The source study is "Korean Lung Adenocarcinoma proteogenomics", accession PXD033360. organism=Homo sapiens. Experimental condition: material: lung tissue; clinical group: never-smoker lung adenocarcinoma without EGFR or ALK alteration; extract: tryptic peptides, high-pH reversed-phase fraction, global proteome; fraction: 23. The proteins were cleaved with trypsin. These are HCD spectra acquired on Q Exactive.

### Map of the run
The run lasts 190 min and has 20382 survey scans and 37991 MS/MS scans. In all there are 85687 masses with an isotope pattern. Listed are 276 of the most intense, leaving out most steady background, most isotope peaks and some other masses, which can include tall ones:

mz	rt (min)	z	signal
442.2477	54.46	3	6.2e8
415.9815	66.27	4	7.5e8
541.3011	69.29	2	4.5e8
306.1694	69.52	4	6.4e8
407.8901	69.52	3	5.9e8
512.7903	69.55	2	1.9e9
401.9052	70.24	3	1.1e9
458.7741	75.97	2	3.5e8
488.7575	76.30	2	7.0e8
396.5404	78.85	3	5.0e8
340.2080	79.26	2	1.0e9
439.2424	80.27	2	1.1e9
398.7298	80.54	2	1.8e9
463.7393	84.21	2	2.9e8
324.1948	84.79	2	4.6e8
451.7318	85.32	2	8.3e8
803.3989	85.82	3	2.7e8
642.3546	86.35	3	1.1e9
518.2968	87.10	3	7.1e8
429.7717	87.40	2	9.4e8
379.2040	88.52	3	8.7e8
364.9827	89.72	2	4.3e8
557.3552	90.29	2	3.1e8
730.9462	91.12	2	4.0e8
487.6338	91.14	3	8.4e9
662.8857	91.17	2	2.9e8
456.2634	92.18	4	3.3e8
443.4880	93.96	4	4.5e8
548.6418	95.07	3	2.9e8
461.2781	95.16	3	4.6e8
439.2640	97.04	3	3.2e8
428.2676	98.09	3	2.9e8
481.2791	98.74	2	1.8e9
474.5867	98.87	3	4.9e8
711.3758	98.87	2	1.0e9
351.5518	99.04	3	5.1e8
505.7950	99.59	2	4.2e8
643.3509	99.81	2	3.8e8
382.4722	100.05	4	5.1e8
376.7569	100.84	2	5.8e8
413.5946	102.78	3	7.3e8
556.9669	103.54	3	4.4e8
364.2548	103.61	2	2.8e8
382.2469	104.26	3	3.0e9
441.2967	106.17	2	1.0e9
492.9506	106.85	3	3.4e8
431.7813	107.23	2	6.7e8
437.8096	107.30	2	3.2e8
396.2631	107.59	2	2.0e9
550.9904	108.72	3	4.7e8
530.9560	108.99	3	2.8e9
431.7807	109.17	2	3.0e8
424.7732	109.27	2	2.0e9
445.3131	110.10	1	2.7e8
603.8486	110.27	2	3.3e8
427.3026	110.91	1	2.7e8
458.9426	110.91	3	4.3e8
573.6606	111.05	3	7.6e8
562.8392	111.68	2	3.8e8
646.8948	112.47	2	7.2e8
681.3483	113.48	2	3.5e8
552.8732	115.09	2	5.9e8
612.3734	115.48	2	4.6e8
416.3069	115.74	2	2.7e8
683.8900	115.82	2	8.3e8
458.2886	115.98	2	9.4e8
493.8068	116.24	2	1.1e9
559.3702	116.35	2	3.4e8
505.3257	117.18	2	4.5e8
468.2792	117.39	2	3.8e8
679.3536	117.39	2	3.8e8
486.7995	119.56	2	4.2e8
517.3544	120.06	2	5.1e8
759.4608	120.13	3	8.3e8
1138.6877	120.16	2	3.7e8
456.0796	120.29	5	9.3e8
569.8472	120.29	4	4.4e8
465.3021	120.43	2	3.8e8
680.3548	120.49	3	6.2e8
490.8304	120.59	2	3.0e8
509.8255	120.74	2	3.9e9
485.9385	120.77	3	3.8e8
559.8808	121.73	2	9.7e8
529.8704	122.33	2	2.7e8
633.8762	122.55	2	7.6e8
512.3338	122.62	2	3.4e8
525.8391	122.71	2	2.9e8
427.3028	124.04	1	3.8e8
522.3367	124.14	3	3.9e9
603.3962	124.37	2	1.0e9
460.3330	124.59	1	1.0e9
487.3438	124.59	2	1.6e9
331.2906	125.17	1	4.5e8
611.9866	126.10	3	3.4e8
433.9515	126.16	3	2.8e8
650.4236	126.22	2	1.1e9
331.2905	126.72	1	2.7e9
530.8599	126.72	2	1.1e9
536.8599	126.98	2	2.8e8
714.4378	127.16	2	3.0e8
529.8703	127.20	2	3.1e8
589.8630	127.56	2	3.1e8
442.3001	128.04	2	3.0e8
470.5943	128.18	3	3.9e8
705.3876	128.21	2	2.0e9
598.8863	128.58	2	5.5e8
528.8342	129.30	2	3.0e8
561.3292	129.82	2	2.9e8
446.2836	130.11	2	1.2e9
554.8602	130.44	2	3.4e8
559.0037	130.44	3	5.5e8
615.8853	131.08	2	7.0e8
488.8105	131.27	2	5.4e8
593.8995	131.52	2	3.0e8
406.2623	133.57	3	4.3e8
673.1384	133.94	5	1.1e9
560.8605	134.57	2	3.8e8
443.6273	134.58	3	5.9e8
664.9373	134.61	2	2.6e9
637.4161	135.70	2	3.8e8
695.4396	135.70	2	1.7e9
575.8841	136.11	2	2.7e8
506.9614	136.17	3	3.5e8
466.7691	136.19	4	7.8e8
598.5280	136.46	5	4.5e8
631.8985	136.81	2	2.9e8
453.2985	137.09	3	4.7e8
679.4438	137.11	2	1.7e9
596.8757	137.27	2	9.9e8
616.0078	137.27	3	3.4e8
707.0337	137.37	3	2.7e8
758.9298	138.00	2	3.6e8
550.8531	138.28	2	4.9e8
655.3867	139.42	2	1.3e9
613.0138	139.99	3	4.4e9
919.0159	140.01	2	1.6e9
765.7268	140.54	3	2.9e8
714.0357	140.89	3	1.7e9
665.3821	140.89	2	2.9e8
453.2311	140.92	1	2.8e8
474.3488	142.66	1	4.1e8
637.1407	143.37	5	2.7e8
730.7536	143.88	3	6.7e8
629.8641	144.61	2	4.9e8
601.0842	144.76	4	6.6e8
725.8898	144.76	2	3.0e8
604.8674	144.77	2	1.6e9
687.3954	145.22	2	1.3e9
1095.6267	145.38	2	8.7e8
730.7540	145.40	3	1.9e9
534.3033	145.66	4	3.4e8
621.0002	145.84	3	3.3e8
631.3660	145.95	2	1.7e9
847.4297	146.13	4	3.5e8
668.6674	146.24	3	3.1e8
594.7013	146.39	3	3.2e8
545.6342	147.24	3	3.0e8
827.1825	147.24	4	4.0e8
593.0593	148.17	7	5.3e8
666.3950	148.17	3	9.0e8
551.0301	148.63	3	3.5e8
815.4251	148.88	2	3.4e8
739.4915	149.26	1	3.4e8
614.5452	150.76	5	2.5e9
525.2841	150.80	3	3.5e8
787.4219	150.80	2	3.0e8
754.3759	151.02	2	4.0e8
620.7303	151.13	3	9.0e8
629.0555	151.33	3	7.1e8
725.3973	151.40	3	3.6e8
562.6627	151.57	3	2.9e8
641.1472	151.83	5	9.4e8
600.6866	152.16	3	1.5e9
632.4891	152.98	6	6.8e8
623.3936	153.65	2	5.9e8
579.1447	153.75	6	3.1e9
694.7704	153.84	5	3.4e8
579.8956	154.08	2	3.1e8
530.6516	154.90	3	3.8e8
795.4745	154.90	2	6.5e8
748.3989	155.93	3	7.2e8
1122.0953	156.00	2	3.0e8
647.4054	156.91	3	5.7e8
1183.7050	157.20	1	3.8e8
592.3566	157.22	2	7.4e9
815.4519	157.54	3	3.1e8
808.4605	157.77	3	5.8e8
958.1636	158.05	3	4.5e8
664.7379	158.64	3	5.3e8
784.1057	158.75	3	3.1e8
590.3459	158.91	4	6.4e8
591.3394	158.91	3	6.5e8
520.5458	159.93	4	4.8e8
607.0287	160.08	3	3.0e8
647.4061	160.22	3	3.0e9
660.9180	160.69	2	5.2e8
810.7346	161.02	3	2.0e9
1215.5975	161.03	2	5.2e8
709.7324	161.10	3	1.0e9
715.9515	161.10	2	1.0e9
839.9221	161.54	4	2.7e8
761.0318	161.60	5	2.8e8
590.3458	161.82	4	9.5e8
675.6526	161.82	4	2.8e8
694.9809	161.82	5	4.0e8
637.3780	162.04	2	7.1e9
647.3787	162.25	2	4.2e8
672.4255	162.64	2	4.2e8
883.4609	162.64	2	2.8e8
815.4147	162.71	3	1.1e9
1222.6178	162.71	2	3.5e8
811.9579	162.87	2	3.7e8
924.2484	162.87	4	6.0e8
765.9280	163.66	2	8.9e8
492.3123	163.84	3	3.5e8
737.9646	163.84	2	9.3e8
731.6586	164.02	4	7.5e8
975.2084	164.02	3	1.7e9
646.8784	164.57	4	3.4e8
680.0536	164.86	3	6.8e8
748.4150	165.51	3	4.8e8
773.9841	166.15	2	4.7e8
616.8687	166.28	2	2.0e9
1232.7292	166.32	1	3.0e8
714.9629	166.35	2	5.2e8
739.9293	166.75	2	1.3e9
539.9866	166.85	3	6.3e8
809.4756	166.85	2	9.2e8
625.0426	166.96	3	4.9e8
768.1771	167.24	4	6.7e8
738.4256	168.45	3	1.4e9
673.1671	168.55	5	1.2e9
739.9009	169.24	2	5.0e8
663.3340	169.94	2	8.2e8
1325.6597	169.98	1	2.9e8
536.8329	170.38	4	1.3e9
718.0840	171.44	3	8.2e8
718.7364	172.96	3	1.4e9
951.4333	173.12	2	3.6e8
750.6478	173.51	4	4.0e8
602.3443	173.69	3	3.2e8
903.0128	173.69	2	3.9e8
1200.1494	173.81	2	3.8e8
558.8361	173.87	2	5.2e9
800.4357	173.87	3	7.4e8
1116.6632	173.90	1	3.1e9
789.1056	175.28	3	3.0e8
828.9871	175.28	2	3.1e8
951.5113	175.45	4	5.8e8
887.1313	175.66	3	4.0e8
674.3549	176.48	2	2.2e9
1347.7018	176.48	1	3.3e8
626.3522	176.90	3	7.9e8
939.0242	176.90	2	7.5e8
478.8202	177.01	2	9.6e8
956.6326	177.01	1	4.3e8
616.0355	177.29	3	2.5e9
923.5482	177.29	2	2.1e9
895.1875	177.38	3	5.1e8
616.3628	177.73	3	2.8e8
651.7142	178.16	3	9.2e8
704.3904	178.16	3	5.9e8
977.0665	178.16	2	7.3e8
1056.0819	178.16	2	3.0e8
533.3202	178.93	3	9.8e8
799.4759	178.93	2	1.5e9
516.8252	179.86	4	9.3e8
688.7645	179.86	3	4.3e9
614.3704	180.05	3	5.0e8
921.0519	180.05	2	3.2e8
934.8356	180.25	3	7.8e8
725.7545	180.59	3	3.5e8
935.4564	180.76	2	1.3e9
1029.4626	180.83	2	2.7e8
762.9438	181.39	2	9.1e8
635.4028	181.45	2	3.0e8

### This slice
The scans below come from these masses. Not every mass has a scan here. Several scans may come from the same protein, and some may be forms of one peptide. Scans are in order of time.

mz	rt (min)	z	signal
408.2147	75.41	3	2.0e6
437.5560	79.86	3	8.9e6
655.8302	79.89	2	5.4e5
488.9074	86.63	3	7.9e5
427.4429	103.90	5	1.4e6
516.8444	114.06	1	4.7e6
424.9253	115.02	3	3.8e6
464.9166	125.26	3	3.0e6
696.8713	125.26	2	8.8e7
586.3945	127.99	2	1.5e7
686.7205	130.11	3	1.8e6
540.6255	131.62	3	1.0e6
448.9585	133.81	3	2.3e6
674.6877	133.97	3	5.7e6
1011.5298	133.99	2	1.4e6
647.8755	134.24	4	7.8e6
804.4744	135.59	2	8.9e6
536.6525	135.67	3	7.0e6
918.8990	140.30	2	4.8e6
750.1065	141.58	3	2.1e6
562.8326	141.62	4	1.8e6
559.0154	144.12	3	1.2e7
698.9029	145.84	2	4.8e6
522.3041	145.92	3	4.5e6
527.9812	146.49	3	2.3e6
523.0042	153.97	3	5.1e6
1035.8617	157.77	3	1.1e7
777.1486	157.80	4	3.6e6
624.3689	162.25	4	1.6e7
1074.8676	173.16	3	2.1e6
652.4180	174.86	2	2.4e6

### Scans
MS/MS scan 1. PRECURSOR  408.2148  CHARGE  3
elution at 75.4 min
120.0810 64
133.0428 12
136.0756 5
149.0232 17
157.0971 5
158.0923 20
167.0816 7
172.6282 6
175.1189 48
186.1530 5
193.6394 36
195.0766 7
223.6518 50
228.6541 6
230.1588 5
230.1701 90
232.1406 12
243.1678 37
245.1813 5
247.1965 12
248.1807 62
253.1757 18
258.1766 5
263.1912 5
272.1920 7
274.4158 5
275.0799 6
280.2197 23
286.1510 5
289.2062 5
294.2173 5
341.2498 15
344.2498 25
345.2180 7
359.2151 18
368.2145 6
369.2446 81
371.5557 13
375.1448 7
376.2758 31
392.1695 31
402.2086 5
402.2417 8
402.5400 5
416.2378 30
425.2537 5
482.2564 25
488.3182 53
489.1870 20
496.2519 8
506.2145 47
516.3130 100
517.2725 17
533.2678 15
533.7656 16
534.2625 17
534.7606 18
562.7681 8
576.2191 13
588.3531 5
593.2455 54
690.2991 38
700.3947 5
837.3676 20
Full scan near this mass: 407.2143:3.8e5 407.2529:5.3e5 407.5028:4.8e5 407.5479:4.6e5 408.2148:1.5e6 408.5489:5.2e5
Labelled peaks: 175.1189 (y1); 232.1406 (y2); 392.1695 (y3); 506.2145 (y4); 593.2455 (y5); 690.2991 (y6); 837.3676 (y7); 193.6394 (b1^2); 359.2151 (b4^2); 416.2378 (b5^2); 496.2519 (b6^2); 158.0923 (y1-17); 375.1448 (y3-17); 489.1870 (y4-17); 576.2191 (y5-17); 516.3130 (b2-17); 700.3947 (b4-17); 402.2086 (parent-18^3); 402.5400 (parent-17^3); 275.0799 (int NC(cam)); 120.0810 (imm(F)); 133.0428 (imm(C(cam))); 230.1701 (tag ion)
Best hit: (tmt)-RFPSNC(cam)GR, 99%

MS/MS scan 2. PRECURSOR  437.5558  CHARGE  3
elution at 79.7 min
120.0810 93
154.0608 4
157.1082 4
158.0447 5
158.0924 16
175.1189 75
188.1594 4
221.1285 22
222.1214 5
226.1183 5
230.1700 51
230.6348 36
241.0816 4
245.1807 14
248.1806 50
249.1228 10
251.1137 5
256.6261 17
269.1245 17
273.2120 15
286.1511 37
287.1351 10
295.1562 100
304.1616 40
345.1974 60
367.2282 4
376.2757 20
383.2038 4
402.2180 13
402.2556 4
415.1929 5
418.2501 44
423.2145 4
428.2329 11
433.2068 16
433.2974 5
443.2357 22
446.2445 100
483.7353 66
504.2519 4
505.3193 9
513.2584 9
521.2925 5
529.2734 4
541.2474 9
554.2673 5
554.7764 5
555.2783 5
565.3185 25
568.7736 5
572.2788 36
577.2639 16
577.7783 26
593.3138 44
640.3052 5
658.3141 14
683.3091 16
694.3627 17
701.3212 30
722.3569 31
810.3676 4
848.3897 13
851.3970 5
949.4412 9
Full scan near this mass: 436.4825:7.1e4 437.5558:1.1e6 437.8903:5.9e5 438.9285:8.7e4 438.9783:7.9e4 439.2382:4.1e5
Labelled peaks: 175.1189 (y1); 304.1616 (y2); 230.6348 (y3^2); 295.1562 (y4^2); 433.2068 (y6^2); 483.7353 (y7^2); 345.1974 (b1); 446.2445 (b2); 593.3138 (b3); 722.3569 (b4); 851.3970 (b5); 504.2519 (b6^2); 568.7736 (b7^2); 157.1082 (y1-18); 158.0924 (y1-17); 286.1511 (y2-18); 287.1351 (y2-17); 443.2357 (y3-17); 222.1214 (y3-17^2); 572.2788 (y4-17); 701.3212 (y5-17); 848.3897 (y6-17); 949.4412 (y7-17); 428.2329 (b2-18); 418.2501 (a2); 565.3185 (a3); 694.3627 (a4); 221.1285 (int TF-28); 249.1228 (int TF); 415.1929 (int EER); 120.0810 (imm(F)); 230.1700 (tag ion)
Best hit: (tmt)-DTFEERER, 99%

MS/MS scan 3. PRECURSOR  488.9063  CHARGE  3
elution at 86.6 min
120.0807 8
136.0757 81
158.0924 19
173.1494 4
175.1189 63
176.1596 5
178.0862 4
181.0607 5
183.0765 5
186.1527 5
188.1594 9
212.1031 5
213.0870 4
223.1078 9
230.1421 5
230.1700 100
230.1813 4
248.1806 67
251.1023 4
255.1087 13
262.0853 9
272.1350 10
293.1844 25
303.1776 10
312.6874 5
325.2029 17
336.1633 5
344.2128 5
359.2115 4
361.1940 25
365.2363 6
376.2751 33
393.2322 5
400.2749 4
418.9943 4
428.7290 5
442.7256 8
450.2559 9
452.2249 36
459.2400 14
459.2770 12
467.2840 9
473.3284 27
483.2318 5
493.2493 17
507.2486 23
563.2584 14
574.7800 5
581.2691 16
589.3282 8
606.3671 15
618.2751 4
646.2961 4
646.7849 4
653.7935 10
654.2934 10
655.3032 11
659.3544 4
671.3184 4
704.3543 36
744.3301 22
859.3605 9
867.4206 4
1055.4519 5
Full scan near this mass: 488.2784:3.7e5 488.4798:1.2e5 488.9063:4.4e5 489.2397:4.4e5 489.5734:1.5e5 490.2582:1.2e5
Labelled peaks: 175.1189 (y1); 452.2249 (y3); 581.2691 (y4); 744.3301 (y5); 859.3605 (y6); 393.2322 (b1); 450.2559 (b2); 361.1940 (b4^2); 442.7256 (b5^2); 507.2486 (b6^2); 158.0924 (y1-17); 272.1350 (y2-17); 563.2584 (y4-18); 1055.4519 (y8-17); 589.3282 (b3-17); 704.3543 (b4-17); 867.4206 (b5-17); 365.2363 (a1); 483.2318 (parent-17^3); 136.0757 (imm(Y)); 230.1700 (tag ion)
Best hit: (tmt)-YGRDYEYNR, 99%

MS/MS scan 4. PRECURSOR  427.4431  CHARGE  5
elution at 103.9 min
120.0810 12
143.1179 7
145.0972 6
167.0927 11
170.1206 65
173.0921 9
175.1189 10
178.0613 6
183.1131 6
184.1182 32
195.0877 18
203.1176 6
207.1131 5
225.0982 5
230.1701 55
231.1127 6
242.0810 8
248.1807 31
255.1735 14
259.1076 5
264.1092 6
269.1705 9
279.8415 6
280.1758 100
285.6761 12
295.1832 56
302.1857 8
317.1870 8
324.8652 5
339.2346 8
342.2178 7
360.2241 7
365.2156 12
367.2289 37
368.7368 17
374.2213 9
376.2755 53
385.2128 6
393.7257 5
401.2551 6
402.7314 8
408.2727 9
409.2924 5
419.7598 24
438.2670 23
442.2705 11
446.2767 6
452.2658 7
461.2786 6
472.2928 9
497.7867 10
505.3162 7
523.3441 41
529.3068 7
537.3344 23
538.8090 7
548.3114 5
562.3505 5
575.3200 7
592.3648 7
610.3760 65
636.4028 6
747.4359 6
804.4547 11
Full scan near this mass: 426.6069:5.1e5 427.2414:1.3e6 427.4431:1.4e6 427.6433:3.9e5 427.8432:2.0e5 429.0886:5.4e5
Labelled peaks: 376.2755 (y1); 523.3441 (y2); 610.3760 (y3); 747.4359 (y4); 374.2213 (y4^2); 804.4547 (y5); 402.7314 (y5^2); 452.2658 (y6^2); 367.2289 (b1); 184.1182 (b1^2); 438.2670 (b2); 537.3344 (b3); 269.1705 (b3^2); 636.4028 (b4); 592.3648 (y3-18); 365.2156 (y4-18^2); 393.7257 (y5-18^2); 529.3068 (y8-18^2); 339.2346 (a1); 120.0810 (imm(F)); 230.1701 (tag ion)
Best hit: (tmt)-HAVVM(ox)FQTAVGHSFK(tmt), 90%

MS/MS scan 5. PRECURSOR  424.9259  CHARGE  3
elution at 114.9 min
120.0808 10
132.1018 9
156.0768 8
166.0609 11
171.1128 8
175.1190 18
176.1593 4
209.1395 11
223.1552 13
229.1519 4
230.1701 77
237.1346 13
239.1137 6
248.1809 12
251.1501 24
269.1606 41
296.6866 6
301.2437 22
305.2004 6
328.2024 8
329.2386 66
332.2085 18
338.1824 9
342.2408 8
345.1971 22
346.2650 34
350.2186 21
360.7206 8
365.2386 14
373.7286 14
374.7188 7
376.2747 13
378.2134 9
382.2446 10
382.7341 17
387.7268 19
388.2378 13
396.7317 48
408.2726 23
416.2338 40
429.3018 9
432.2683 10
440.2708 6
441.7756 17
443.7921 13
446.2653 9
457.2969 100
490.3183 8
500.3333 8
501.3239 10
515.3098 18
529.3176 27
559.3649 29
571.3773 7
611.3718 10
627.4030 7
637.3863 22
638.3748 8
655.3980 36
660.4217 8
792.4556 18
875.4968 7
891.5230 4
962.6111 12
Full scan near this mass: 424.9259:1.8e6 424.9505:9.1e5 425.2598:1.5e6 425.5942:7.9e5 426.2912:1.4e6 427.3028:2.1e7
Labelled peaks: 132.1018 (y1); 269.1606 (y2); 382.2446 (y3); 329.2386 (b1); 457.2969 (b2); 655.3980 (b4); 792.4556 (b5); 396.7317 (b5^2); 891.5230 (b6); 446.2653 (b6^2); 251.1501 (y2-18); 440.2708 (b2-17); 637.3863 (b4-18); 638.3748 (b4-17); 387.7268 (b5-18^2); 301.2437 (a1); 429.3018 (a2); 627.4030 (a4); 338.1824 (int THV); 350.2186 (int HVI); 230.1701 (tag ion)
Best hit: (tmt)-VQPTHVIHL, 99%

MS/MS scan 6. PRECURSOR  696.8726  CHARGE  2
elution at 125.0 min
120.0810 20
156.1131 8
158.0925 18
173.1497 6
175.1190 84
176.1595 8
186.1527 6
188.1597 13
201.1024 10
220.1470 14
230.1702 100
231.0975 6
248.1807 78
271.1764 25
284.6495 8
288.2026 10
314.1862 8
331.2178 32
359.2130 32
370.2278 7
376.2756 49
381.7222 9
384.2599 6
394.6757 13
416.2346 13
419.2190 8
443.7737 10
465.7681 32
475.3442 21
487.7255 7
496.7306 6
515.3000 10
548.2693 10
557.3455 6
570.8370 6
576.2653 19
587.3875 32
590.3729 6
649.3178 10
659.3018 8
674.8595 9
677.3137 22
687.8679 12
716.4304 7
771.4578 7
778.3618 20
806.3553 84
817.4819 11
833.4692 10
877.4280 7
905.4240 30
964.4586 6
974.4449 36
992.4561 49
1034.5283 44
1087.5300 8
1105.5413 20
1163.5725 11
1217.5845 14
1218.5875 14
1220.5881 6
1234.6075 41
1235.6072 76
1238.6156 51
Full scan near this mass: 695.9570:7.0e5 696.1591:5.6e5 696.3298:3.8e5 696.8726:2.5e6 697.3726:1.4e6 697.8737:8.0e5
Labelled peaks: 175.1190 (y1); 288.2026 (y2); 587.3875 (y5); 716.4304 (y6); 817.4819 (y7); 1034.5283 (y9); 359.2130 (b1); 416.2346 (b2); 576.2653 (b3); 677.3137 (b4); 806.3553 (b5); 905.4240 (b6); 992.4561 (b7); 1105.5413 (b8); 158.0925 (y1-17); 271.1764 (y2-17); 384.2599 (y3-17); 659.3018 (b4-18); 974.4449 (b7-18); 1087.5300 (b8-18); 331.2178 (a1); 548.2693 (a3); 649.3178 (a4); 778.3618 (a5); 877.4280 (a6); 964.4586 (a7); 687.8679 (parent-18^2); 231.0975 (int TE); 230.1702 (tag ion)
Best hit: (tmt)-EGC(cam)TEVSLLR, 99%

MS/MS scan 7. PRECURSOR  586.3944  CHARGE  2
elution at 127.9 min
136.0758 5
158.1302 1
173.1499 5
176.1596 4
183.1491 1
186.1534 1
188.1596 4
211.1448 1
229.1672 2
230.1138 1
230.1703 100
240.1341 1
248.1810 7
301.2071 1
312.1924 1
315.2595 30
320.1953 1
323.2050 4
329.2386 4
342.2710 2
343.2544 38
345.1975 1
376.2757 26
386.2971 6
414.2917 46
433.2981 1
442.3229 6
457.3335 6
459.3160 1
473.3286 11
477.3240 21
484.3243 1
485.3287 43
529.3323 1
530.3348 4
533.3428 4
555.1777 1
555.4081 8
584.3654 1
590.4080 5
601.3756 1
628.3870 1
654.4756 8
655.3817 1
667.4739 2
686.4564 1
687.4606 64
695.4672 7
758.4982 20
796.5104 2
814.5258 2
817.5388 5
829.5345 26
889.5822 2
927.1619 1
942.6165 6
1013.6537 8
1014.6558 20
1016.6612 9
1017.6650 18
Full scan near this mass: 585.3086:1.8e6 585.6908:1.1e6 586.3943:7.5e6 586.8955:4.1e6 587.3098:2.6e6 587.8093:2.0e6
Labelled peaks: 376.2757 (y1); 477.3240 (y2); 590.4080 (y3); 687.4606 (y4); 758.4982 (y5); 829.5345 (y6); 343.2544 (b1); 414.2917 (b2); 485.3287 (b3); 695.4672 (b5); 796.5104 (b6); 459.3160 (y2-18); 315.2595 (a1); 386.2971 (a2); 457.3335 (a3); 667.4739 (a5); 183.1491 (int PL-28); 211.1448 (int PL); 240.1341 (int AAP); 312.1924 (int PLT); 230.1703 (tag ion)
Best hit: (tmt)-IAAPLTK(tmt), 80%; (tmt)-LAAPLTK(tmt), 15%

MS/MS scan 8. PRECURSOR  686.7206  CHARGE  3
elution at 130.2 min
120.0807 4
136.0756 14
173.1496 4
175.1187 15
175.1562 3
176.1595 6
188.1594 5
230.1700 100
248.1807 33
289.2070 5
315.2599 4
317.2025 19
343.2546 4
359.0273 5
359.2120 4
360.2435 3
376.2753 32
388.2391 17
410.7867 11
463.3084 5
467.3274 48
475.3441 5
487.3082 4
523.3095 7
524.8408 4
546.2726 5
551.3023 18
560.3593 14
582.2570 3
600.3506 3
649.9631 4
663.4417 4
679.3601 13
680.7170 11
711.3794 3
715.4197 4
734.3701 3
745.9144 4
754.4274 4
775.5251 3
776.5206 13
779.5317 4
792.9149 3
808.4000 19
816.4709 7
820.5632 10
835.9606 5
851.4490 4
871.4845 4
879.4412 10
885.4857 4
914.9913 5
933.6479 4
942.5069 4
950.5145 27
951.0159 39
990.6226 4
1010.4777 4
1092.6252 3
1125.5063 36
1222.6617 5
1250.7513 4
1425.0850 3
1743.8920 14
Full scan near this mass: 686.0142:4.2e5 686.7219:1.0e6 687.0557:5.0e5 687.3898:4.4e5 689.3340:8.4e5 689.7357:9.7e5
Labelled peaks: 376.2753 (y1); 820.5632 (y3); 410.7867 (y3^2); 933.6479 (y4); 467.3274 (y4^2); 524.8408 (y5^2); 1250.7513 (y7); 754.4274 (y9^2); 835.9606 (y10^2); 871.4845 (y11^2); 317.2025 (b1); 388.2391 (b2); 551.3023 (b3); 679.3601 (b4); 808.4000 (b5); 879.4412 (b6); 1010.4777 (b7); 1125.5063 (b8); 745.9144 (y9-17^2); 289.2070 (a1); 360.2435 (a2); 523.3095 (a3); 851.4490 (a6); 680.7170 (parent-18^3); 136.0756 (imm(Y)); 230.1700 (tag ion)
Best hit: (tmt)-SAYQEAMDISK(tmt)K(tmt), 99%

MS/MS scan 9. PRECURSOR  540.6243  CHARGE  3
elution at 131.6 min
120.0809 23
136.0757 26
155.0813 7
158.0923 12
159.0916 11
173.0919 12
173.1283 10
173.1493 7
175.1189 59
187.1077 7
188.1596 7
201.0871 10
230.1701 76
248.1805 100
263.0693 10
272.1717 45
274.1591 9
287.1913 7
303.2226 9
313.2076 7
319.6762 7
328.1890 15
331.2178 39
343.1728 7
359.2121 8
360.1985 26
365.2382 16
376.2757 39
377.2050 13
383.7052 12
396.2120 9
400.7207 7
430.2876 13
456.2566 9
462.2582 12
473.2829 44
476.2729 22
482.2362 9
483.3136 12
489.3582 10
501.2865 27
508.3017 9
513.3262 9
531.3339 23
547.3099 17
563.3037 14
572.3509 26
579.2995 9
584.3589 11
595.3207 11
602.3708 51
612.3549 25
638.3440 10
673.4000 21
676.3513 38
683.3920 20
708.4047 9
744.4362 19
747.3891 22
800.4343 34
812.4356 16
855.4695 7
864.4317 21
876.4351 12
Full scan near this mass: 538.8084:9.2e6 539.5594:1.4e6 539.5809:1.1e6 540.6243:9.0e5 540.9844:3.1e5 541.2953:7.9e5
Labelled peaks: 175.1189 (y1); 360.1985 (y3); 473.2829 (y4); 572.3509 (y5); 673.4000 (y6); 744.4362 (y7); 377.2050 (b1); 476.2729 (b2); 547.3099 (b3); 676.3513 (b4); 747.3891 (b5); 876.4351 (b6); 158.0923 (y1-17); 343.1728 (y3-17); 456.2566 (y4-17); 855.4695 (y8-18); 483.3136 (b3-64); 612.3549 (b4-64); 683.3920 (b5-64); 812.4356 (b6-64); 230.1701 (tag ion)
Best hit: (tmt)-M(ox)VAEAEATVLGQR, 99%

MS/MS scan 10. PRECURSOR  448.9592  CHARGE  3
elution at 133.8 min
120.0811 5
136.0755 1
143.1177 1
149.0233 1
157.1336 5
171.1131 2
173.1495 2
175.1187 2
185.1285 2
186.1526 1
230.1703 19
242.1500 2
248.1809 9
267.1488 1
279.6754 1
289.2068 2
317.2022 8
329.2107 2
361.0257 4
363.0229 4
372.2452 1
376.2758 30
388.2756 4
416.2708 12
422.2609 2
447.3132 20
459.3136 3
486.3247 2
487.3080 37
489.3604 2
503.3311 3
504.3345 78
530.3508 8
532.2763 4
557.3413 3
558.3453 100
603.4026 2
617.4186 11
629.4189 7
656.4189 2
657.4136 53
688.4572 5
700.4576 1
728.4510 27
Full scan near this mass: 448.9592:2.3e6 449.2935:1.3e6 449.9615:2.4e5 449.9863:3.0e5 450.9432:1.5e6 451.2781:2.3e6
Labelled peaks: 376.2758 (y1); 447.3132 (y2); 504.3345 (y3); 617.4186 (y4); 688.4572 (y5); 317.2022 (b1); 416.2708 (b2); 487.3080 (b3); 558.3453 (b4); 657.4136 (b5); 728.4510 (b6); 486.3247 (y3-18); 289.2068 (a1); 388.2756 (a2); 459.3136 (a3); 530.3508 (a4); 629.4189 (a5); 700.4576 (a6); 143.1177 (int VA-28); 157.1336 (int AL-28); 171.1131 (int VA); 185.1285 (int AL); 242.1500 (int VAA); 230.1703 (tag ion)
Best hit: (tmt)-SVAAVALGAK(tmt), 99%

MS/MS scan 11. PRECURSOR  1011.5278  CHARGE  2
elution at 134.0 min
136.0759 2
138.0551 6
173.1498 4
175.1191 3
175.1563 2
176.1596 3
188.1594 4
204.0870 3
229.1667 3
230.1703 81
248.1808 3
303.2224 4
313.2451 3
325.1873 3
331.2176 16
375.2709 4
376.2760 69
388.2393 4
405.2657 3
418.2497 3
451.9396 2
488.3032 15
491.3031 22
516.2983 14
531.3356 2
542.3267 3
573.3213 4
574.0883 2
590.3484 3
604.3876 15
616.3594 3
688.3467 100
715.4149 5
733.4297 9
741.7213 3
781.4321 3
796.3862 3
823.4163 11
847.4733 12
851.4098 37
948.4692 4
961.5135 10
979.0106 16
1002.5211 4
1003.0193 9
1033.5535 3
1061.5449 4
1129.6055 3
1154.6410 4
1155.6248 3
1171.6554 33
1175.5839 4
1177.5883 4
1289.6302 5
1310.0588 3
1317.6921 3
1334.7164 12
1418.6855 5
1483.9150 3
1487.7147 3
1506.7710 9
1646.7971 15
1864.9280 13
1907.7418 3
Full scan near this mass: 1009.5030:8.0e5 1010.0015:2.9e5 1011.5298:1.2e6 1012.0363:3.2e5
Labelled peaks: 376.2760 (y1); 491.3031 (y2); 604.3876 (y3); 733.4297 (y4); 847.4733 (y5); 961.5135 (y6); 1171.6554 (y8); 1334.7164 (y9); 1506.7710 (y11); 331.2176 (b1); 388.2393 (b2); 516.2983 (b3); 573.3213 (b4); 688.3467 (b5); 851.4098 (b6); 948.4692 (b7); 1061.5449 (b8); 1175.5839 (b9); 1289.6302 (b10); 1418.6855 (b11); 1646.7971 (b13); 715.4149 (y4-18); 1317.6921 (y9-17); 303.2224 (a1); 488.3032 (a3); 823.4163 (a6); 1033.5535 (a8); 1002.5211 (parent-18^2); 1003.0193 (parent-17^2); 325.1873 (int PLN); 136.0759 (imm(Y)); 230.1703 (tag ion)
Best hit: (tmt)-TGQGDYPLNNELDK(tmt), 99%

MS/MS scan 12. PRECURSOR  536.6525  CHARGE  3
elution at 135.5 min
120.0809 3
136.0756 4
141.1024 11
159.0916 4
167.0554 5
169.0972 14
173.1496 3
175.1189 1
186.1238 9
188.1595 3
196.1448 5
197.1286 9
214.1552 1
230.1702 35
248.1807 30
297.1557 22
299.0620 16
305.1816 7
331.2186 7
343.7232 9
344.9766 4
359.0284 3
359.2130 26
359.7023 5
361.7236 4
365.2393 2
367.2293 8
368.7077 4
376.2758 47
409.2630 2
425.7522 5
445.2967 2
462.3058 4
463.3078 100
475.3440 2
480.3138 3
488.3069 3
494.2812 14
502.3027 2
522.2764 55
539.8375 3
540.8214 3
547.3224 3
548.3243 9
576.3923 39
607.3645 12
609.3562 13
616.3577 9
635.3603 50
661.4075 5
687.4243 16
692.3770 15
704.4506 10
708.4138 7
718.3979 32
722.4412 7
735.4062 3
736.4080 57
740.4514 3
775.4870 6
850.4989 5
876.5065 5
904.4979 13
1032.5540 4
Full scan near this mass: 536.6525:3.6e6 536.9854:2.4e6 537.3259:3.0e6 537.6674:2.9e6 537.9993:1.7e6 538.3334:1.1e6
Labelled peaks: 376.2758 (y1); 463.3078 (y2); 576.3923 (y3); 704.4506 (y4); 775.4870 (y5); 359.2130 (b1); 522.2764 (b2); 635.3603 (b3); 736.4080 (b4); 904.4979 (b6); 1032.5540 (b7); 445.2967 (y2-18); 687.4243 (y4-17); 343.7232 (y4-18^2); 718.3979 (b4-18); 331.2186 (a1); 494.2812 (a2); 607.3645 (a3); 708.4138 (a4); 876.5065 (a6); 141.1024 (int PA-28); 169.0972 (int PA); 297.1557 (int PAQ); 136.0756 (imm(Y)); 230.1702 (tag ion)
Best hit: (tmt)-EYITPAQISK(tmt), 99%

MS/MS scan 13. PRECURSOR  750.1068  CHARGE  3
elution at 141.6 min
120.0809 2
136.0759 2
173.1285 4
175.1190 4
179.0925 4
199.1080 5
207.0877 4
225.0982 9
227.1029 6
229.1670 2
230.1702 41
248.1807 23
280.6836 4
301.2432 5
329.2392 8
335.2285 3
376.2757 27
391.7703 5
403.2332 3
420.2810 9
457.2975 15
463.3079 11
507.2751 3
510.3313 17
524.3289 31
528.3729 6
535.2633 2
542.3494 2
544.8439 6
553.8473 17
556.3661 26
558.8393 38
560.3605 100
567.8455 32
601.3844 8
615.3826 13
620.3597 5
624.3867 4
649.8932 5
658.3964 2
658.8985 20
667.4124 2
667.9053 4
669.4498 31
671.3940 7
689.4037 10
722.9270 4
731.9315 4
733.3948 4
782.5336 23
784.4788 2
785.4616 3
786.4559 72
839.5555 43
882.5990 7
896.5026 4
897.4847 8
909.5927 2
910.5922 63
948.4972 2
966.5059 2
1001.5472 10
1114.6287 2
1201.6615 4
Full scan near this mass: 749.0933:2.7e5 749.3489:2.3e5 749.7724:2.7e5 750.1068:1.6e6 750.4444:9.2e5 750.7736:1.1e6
Labelled peaks: 376.2757 (y1); 463.3079 (y2); 560.3605 (y3); 280.6836 (y3^2); 689.4037 (y4); 786.4559 (y5); 1001.5472 (y7); 1114.6287 (y8); 1201.6615 (y9); 329.2392 (b1); 457.2975 (b2); 556.3661 (b3); 669.4498 (b4); 782.5336 (b5); 839.5555 (b6); 910.5922 (b7); 524.3289 (b8^2); 567.8455 (b9^2); 624.3867 (b10^2); 667.9053 (b11^2); 731.9315 (b12^2); 542.3494 (y3-18); 671.3940 (y4-18); 897.4847 (y6-17); 558.8393 (b9-18^2); 615.3826 (b10-18^2); 658.8985 (b11-18^2); 722.9270 (b12-18^2); 301.2432 (a1); 528.3729 (a3); 882.5990 (a7); 199.1080 (int PE-28); 207.0877 (int HS-18); 225.0982 (int HS); 227.1029 (int PE); 230.1702 (tag ion)
Best hit: (tmt)-VQVLLGAHSLSQPEPSK(tmt), 99%

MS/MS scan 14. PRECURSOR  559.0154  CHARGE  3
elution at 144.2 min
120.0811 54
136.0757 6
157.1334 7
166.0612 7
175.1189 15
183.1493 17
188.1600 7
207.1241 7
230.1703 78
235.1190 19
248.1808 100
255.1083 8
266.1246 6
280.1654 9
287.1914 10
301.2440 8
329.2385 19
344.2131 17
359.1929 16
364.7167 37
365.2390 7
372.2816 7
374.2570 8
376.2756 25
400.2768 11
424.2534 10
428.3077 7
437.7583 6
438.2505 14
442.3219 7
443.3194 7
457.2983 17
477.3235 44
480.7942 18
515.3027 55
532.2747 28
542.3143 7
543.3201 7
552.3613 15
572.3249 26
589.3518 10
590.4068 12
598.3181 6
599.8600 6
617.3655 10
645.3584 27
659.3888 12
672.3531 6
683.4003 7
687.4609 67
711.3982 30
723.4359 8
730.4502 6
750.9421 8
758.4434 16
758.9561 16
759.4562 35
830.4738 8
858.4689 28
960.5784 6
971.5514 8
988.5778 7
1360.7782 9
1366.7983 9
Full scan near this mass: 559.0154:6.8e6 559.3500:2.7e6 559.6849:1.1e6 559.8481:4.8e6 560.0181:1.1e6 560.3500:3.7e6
Labelled peaks: 376.2756 (y1); 477.3235 (y2); 590.4068 (y3); 687.4609 (y4); 552.3613 (y7^2); 344.2131 (b1); 457.2983 (b2); 572.3249 (b3); 364.7167 (b4^2); 438.2505 (b5^2); 988.5778 (b6); 543.3201 (b7^2); 599.8600 (b8^2); 287.1914 (y3-17^2); 711.3982 (b4-17); 858.4689 (b5-17); 971.5514 (b6-17); 960.5784 (a6); 120.0811 (imm(F)); 230.1703 (tag ion)
Best hit: (tmt)-NIDRFIPITK(tmt), 99%

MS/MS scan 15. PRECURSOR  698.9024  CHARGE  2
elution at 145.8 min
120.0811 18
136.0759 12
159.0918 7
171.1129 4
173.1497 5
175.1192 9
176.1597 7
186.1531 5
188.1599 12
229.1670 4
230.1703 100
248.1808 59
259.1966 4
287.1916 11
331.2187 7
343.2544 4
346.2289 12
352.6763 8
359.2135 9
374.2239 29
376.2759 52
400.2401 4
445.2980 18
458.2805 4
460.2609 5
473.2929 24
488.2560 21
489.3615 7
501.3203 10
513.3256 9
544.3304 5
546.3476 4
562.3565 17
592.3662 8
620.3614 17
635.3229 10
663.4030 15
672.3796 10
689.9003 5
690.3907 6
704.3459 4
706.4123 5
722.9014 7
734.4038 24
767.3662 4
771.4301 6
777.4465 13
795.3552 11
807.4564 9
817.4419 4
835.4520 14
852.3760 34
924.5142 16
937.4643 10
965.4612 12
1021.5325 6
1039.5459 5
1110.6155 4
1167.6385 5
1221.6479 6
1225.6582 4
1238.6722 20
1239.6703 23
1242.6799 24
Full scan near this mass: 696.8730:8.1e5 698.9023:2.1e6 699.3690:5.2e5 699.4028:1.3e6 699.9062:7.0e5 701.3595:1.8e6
Labelled peaks: 376.2759 (y1); 562.3565 (y2); 663.4030 (y3); 777.4465 (y4); 924.5142 (y5); 1110.6155 (y7); 287.1916 (b1); 374.2239 (b2); 473.2929 (b3); 620.3614 (b4); 734.4038 (b5); 835.4520 (b6); 1021.5325 (b7); 817.4419 (b6-18); 259.1966 (a1); 346.2289 (a2); 445.2980 (a3); 592.3662 (a4); 706.4123 (a5); 807.4564 (a6); 689.9003 (parent-18^2); 690.3907 (parent-17^2); 120.0811 (imm(F)); 159.0918 (imm(W)); 230.1703 (tag ion)
Best hit: (tmt)-GSVFNTWK(tmt), 99%

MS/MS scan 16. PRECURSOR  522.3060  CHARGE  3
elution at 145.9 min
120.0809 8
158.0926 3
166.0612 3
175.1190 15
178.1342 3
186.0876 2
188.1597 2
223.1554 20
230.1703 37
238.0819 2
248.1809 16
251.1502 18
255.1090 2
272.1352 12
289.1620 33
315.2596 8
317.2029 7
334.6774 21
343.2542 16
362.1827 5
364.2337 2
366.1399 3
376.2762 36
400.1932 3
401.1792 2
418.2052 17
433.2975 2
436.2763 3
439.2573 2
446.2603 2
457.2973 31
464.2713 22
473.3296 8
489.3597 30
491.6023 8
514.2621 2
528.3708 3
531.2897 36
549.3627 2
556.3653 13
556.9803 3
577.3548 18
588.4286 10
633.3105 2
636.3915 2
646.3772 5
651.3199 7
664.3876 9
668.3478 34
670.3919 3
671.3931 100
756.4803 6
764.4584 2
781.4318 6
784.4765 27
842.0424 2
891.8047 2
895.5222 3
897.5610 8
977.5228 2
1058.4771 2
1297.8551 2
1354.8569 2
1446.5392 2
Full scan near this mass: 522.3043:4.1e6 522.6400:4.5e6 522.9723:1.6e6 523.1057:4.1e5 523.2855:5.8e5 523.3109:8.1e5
Labelled peaks: 175.1190 (y1); 289.1620 (y2); 418.2052 (y3); 531.2897 (y4); 668.3478 (y5); 334.6774 (y5^2); 781.4318 (y6); 343.2542 (b1); 457.2973 (b2); 556.3653 (b3); 671.3931 (b4); 784.4765 (b5); 897.5610 (b6); 158.0926 (y1-17); 272.1352 (y2-17); 400.1932 (y3-18); 401.1792 (y3-17); 514.2621 (y4-17); 651.3199 (y5-17); 315.2596 (a1); 528.3708 (a3); 756.4803 (a5); 223.1554 (int IH-28); 251.1502 (int IH); 364.2337 (int LIH); 230.1703 (tag ion)
Best hit: (tmt)-INVDLIHIENR, 99%

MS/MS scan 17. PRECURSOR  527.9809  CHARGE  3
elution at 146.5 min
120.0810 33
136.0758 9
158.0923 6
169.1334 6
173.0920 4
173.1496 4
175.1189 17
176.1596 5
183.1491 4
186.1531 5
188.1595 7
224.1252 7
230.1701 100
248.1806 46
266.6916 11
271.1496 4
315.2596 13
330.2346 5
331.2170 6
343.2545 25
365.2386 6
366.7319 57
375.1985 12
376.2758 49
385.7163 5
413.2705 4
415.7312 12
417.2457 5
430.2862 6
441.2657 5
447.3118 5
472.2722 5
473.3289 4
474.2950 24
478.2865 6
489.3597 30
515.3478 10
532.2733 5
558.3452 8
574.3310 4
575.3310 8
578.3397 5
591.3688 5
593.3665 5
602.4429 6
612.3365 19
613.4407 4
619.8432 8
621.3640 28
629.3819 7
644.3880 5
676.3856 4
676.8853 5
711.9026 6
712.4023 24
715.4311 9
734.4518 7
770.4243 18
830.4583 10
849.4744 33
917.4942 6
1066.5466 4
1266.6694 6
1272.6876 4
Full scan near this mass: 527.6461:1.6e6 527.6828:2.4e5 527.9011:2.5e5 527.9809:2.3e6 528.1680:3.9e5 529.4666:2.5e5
Labelled peaks: 376.2758 (y1); 266.6916 (y2^2); 331.2170 (y3^2); 366.7319 (y4^2); 619.8432 (y8^2); 343.2545 (b1); 474.2950 (b2); 621.3640 (b3); 734.4518 (b4); 849.4744 (b5); 515.3478 (y2-17); 644.3880 (y3-17); 715.4311 (y4-17); 830.4583 (y5-17); 415.7312 (y5-17^2); 472.2722 (y6-17^2); 315.2596 (a1); 593.3665 (a3); 120.0810 (imm(F)); 230.1701 (tag ion)
Best hit: (tmt)-LMFLDAERK(tmt) selected as M+1, 99%

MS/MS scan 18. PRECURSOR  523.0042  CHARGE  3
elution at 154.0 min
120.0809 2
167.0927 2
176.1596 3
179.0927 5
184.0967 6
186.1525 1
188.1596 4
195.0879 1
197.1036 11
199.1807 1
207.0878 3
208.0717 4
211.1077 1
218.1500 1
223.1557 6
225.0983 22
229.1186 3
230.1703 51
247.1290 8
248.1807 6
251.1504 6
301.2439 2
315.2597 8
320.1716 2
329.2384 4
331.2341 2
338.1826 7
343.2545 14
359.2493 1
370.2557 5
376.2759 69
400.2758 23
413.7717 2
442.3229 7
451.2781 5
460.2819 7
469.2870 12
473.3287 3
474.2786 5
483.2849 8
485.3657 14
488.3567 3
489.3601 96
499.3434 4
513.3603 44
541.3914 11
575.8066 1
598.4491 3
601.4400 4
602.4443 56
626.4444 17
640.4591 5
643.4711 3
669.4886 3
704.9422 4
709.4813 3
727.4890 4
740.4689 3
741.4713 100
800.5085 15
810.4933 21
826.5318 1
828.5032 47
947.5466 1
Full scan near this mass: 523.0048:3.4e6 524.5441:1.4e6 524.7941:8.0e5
Labelled peaks: 376.2759 (y1); 489.3601 (y2); 602.4443 (y3); 370.2557 (y4^2); 826.5318 (y5); 413.7717 (y5^2); 343.2545 (b1); 400.2758 (b2); 513.3603 (b3); 626.4444 (b4); 741.4713 (b5); 828.5032 (b6); 483.2849 (b7^2); 359.2493 (y1-17); 810.4933 (b6-18); 947.5466 (b7-18); 474.2786 (b7-18^2); 315.2597 (a1); 485.3657 (a3); 598.4491 (a4); 800.5085 (a6); 197.1036 (int SH-28); 207.0878 (int SH-18); 223.1557 (int HL-28); 225.0983 (int SH); 229.1186 (int LD); 251.1504 (int HL); 320.1716 (int SHL-18); 338.1826 (int SHL); 230.1703 (tag ion)
Best hit: (tmt)-LGLLDSHLIK(tmt), 99%

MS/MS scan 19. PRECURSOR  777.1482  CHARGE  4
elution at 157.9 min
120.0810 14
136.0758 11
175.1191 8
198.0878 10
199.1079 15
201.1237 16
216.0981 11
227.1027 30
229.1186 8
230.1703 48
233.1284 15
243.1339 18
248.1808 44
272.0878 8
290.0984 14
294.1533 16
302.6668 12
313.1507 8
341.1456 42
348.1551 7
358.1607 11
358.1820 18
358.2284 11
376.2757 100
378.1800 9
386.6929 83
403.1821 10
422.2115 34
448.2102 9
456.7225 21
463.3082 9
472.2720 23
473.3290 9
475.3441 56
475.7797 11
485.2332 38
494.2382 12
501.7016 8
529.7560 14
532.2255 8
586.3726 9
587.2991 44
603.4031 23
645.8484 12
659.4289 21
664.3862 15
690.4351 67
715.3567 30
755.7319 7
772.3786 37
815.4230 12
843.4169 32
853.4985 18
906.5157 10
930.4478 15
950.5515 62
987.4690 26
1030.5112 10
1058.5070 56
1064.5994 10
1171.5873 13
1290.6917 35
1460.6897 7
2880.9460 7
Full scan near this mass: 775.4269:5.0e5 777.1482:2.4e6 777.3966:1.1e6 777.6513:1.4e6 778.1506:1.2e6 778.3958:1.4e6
Labelled peaks: 376.2757 (y1); 475.3441 (y2); 603.4031 (y3); 690.4351 (y4); 853.4985 (y5); 950.5515 (y6); 475.7797 (y6^2); 1064.5994 (y7); 1290.6917 (y9); 645.8484 (y9^2); 358.2284 (b2); 472.2720 (b3); 587.2991 (b4); 715.3567 (b5); 772.3786 (b6); 843.4169 (b7); 930.4478 (b8); 987.4690 (b9); 1058.5070 (b10); 1171.5873 (b11); 1460.6897 (b14); 586.3726 (y3-17); 815.4230 (a7); 1030.5112 (a10); 198.0878 (int SQ-18); 199.1079 (int PE-28); 201.1237 (int LS); 216.0981 (int SQ); 227.1027 (int PE); 229.1186 (int DL); 243.1339 (int LE); 272.0878 (int SSD-18); 290.0984 (int SSD); 341.1456 (int PEN); 348.1551 (int PYS); 358.1607 (int DLE); 403.1821 (int LSSD); 136.0758 (imm(Y)); 230.1703 (tag ion)
Best hit: (tmt)-GANDQGASGALSSDLELPENPYSQVK(tmt), 99%

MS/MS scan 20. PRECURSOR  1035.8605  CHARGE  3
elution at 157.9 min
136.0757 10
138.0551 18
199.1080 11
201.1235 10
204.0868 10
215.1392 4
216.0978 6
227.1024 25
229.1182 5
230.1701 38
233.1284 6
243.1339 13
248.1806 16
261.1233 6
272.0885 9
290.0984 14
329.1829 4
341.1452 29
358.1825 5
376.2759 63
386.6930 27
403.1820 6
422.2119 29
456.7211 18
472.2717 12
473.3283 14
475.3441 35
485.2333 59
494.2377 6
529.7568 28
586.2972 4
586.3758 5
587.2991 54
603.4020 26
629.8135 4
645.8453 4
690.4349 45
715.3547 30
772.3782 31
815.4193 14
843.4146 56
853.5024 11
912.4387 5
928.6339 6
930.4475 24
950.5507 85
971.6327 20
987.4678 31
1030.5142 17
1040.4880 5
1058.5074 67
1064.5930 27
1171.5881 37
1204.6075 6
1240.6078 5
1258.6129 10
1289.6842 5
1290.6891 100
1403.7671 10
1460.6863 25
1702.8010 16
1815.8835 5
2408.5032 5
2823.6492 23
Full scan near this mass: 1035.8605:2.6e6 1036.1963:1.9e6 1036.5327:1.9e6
Same neutral mass as scan 19, at another charge and at about the same time. Shared peaks include that scan's y2, y3, y4, y5, y6, y7, y9 and y9^2.
Labelled peaks: 376.2759 (y1); 475.3441 (y2); 603.4020 (y3); 690.4349 (y4); 853.5024 (y5); 950.5507 (y6); 1064.5930 (y7); 1290.6891 (y9); 645.8453 (y9^2); 1403.7671 (y10); 472.2717 (b3); 587.2991 (b4); 715.3547 (b5); 772.3782 (b6); 843.4146 (b7); 930.4475 (b8); 987.4678 (b9); 1058.5074 (b10); 1171.5881 (b11); 1258.6129 (b12); 1460.6863 (b14); 1702.8010 (b16); 1815.8835 (b17); 586.3758 (y3-17); 912.4387 (b8-18); 1040.4880 (b10-18); 1240.6078 (b12-18); 815.4193 (a7); 1030.5142 (a10); 199.1080 (int PE-28); 201.1235 (int LS); 215.1392 (int LE-28); 216.0978 (int SQ); 227.1024 (int PE); 229.1182 (int DL); 233.1284 (int PY-28); 243.1339 (int LE); 261.1233 (int PY); 272.0885 (int SSD-18); 290.0984 (int SSD); 329.1829 (int SGAL); 341.1452 (int PEN); 403.1820 (int LSSD); 136.0757 (imm(Y)); 230.1701 (tag ion)
Best hit: (tmt)-GANDQGASGALSSDLELPENPYSQVK(tmt), 99%

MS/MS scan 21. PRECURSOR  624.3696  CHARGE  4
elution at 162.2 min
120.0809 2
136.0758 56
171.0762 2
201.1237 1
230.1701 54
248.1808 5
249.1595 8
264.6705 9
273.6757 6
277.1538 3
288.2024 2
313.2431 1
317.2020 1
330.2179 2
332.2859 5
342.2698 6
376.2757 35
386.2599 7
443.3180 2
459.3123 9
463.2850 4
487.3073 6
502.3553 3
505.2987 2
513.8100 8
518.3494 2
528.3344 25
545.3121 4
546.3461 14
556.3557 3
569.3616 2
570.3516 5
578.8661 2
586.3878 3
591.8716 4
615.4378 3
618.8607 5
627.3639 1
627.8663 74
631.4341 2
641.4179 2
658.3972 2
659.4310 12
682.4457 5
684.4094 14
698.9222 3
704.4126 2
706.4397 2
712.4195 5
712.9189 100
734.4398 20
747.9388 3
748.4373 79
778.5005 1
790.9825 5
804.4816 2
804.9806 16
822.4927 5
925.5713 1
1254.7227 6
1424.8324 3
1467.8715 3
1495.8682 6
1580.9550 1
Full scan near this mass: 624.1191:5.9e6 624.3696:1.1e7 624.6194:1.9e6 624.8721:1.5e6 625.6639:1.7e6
Labelled peaks: 376.2757 (y1); 545.3121 (y17^4); 317.2020 (b1); 586.3878 (b3); 925.5713 (b6); 463.2850 (b6^2); 513.8100 (b7^2); 570.3516 (b8^2); 1254.7227 (b9); 627.8663 (b9^2); 684.4094 (b10^2); 1424.8324 (b11); 712.9189 (b11^2); 1495.8682 (b12); 748.4373 (b12^2); 804.9806 (b13^2); 459.3123 (y2-64); 546.3461 (y3-64); 659.4310 (y4-64); 822.4927 (y5-64); 569.3616 (b3-17); 682.4457 (b4-17); 505.2987 (b7-17^2); 618.8607 (b9-18^2); 704.4126 (b11-17^2); 1467.8715 (a12); 201.1237 (int LS); 249.1595 (int LY-28); 277.1538 (int LY); 136.0758 (imm(Y)); 230.1701 (tag ion)
Best hit: (tmt)-SIRLPETIDLGALYLSM(ox)K(tmt), 90%

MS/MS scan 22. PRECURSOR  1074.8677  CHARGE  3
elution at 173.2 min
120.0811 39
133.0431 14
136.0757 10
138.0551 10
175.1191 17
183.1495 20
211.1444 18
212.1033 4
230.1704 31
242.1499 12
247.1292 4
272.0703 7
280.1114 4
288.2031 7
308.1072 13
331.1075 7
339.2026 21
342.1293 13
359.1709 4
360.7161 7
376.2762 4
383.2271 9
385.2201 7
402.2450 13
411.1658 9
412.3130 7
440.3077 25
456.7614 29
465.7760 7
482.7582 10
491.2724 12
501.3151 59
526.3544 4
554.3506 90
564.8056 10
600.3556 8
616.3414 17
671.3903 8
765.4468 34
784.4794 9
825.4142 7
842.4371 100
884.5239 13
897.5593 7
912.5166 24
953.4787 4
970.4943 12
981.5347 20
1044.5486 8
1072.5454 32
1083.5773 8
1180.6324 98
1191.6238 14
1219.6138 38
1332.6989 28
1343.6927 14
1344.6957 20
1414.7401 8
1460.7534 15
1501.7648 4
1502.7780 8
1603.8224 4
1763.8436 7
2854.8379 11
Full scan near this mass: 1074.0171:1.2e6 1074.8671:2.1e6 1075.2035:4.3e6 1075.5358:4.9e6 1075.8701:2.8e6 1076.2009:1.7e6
Labelled peaks: 175.1191 (y1); 288.2031 (y2); 402.2450 (y3); 501.3151 (y4); 616.3414 (y5); 842.4371 (y7); 970.4943 (y8); 1083.5773 (y9); 1180.6324 (y10); 1343.6927 (y11); 1414.7401 (y12); 1501.7648 (y13); 440.3077 (b2); 554.3506 (b3); 765.4468 (b5); 912.5166 (b6); 1072.5454 (b7); 1219.6138 (b8); 1332.6989 (b9); 1460.7534 (b10); 385.2201 (y3-17); 825.4142 (y7-17); 412.3130 (a2); 526.3544 (a3); 884.5239 (a6); 1044.5486 (a7); 1191.6238 (a8); 183.1495 (int PL-28); 211.1444 (int PL); 212.1033 (int NP); 242.1499 (int LQ); 280.1114 (int FC(cam)-28); 308.1072 (int FC(cam)); 339.2026 (int PLQ); 342.1293 (int PED); 359.1709 (int PNF); 120.0811 (imm(F)); 133.0431 (imm(C(cam))); 136.0757 (imm(Y)); 230.1704 (tag ion); 1344.6957 (y11 13C)
Best hit: (tmt)-PLNPNFC(cam)FLQC(cam)TSAYPLQPEDVNLR, 99%

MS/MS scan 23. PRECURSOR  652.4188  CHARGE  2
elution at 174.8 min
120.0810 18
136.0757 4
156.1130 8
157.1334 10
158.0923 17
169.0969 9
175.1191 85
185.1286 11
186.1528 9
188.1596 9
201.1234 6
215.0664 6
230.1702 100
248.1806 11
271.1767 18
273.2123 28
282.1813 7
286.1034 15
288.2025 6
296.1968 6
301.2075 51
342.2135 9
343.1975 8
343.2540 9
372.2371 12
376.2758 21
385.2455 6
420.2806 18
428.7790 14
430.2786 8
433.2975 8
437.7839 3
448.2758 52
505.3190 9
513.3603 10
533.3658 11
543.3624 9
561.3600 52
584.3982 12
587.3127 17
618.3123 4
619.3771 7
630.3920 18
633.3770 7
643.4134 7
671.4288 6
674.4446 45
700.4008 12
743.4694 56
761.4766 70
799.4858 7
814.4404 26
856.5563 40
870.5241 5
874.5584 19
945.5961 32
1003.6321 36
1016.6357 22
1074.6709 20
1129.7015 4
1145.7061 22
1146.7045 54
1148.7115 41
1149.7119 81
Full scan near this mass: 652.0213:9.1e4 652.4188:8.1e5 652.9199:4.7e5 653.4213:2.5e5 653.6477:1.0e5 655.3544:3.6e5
Labelled peaks: 175.1191 (y1); 288.2025 (y2); 430.2786 (y4); 543.3624 (y5); 630.3920 (y6); 743.4694 (y7); 372.2371 (y7^2); 856.5563 (y8); 428.7790 (y8^2); 1003.6321 (y9); 301.2075 (b1); 448.2758 (b2); 561.3600 (b3); 674.4446 (b4); 761.4766 (b5); 874.5584 (b6); 945.5961 (b7); 1016.6357 (b8); 158.0923 (y1-17); 271.1767 (y2-17); 342.2135 (y3-17); 273.2123 (a1); 420.2806 (a2); 533.3658 (a3); 643.4134 (parent-18^2); 157.1334 (int LA-28); 185.1286 (int LA); 201.1234 (int LS); 343.1975 (int SLAA); 385.2455 (int LSLA); 120.0810 (imm(F)); 230.1702 (tag ion)
Best hit: (tmt)-AFLLSLAALR, 99%

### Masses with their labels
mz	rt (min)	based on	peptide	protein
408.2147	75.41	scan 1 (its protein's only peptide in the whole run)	(tmt)-RFPSNC(cam)GR	PHKB (rests on one peptide)
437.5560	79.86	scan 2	(tmt)-DTFEERER	CGN
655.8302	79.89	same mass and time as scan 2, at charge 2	(tmt)-DTFEERER	CGN
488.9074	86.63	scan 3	(tmt)-YGRDYEYNR	HNRNPUL2
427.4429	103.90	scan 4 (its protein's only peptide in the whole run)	(tmt)-HAVVM(ox)FQTAVGHSFK(tmt)	LAMP3 (rests on one peptide)
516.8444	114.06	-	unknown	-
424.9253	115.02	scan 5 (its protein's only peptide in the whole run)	(tmt)-VQPTHVIHL	GFUS (rests on one peptide)
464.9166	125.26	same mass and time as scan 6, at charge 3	(tmt)-EGC(cam)TEVSLLR	HNRNPUL2
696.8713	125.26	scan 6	(tmt)-EGC(cam)TEVSLLR	HNRNPUL2
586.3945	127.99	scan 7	(tmt)-IAAPLTK(tmt) (I or L uncertain)	FLOT2 (or a close relative)
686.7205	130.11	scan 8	(tmt)-SAYQEAMDISK(tmt)K(tmt)	SFN
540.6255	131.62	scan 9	(tmt)-M(ox)VAEAEATVLGQR	CGN
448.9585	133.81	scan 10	(tmt)-SVAAVALGAK(tmt)	NANS
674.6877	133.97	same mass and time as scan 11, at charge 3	(tmt)-TGQGDYPLNNELDK(tmt)	UFL1
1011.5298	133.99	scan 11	(tmt)-TGQGDYPLNNELDK(tmt)	UFL1
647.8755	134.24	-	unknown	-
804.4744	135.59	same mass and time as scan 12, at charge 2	(tmt)-EYITPAQISK(tmt)	UFL1
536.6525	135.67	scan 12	(tmt)-EYITPAQISK(tmt)	UFL1
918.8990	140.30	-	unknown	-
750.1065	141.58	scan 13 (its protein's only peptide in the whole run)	(tmt)-VQVLLGAHSLSQPEPSK(tmt)	CFD (rests on one peptide)
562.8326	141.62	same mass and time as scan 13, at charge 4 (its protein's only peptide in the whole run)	(tmt)-VQVLLGAHSLSQPEPSK(tmt)	CFD (rests on one peptide)
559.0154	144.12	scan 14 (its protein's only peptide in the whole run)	(tmt)-NIDRFIPITK(tmt)	YIF1B (rests on one peptide)
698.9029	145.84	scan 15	(tmt)-GSVFNTWK(tmt)	PLEK
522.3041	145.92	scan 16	(tmt)-INVDLIHIENR	UFL1
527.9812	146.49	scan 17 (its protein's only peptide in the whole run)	(tmt)-LMFLDAERK(tmt) selected as M+1	TMEM63B (rests on one peptide)
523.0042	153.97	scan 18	(tmt)-LGLLDSHLIK(tmt)	SFN
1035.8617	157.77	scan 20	(tmt)-GANDQGASGALSSDLELPENPYSQVK(tmt)	CGN
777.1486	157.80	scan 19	(tmt)-GANDQGASGALSSDLELPENPYSQVK(tmt)	CGN
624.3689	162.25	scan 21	(tmt)-SIRLPETIDLGALYLSM(ox)K(tmt)	PLEK
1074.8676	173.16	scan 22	(tmt)-PLNPNFC(cam)FLQC(cam)TSAYPLQPEDVNLR	NANS
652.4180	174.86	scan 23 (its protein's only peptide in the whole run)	(tmt)-AFLLSLAALR	PLD3 (rests on one peptide)

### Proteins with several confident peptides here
- Scans 2, 9, 19 and 20: 3 peptides of Cingulin (CGN, Q9P2M7). These scans cover residues 84-109, 222-229 and 705-717 of its 1203 residues.
- Scans 3 and 6: 2 peptides of Heterogeneous nuclear ribonucleoprotein U-like protein 2 (HNRNPUL2, Q1KMD3). These scans cover residues 306-315 and 702-710 of its 747 residues.
- Scans 8 and 18: 2 peptides of 14-3-3 protein sigma (SFN, P31947). These scans cover residues 100-109 and 149-160 of its 248 residues.
- Scans 10 and 22: 2 peptides of N-acetylneuraminate-9-phosphate synthase (NANS, Q9NR45). These scans cover residues 174-198 and 224-233 of its 359 residues.
- Scans 11, 12 and 16: 3 peptides of E3 UFM1-protein ligase 1 (UFL1, O94874). These scans cover residues 55-64, 86-96 and 746-759 of its 794 residues.
- Scans 15 and 21: 2 peptides of Pleckstrin (PLEK, P08567). These scans cover residues 15-22 and 117-134 of its 350 residues.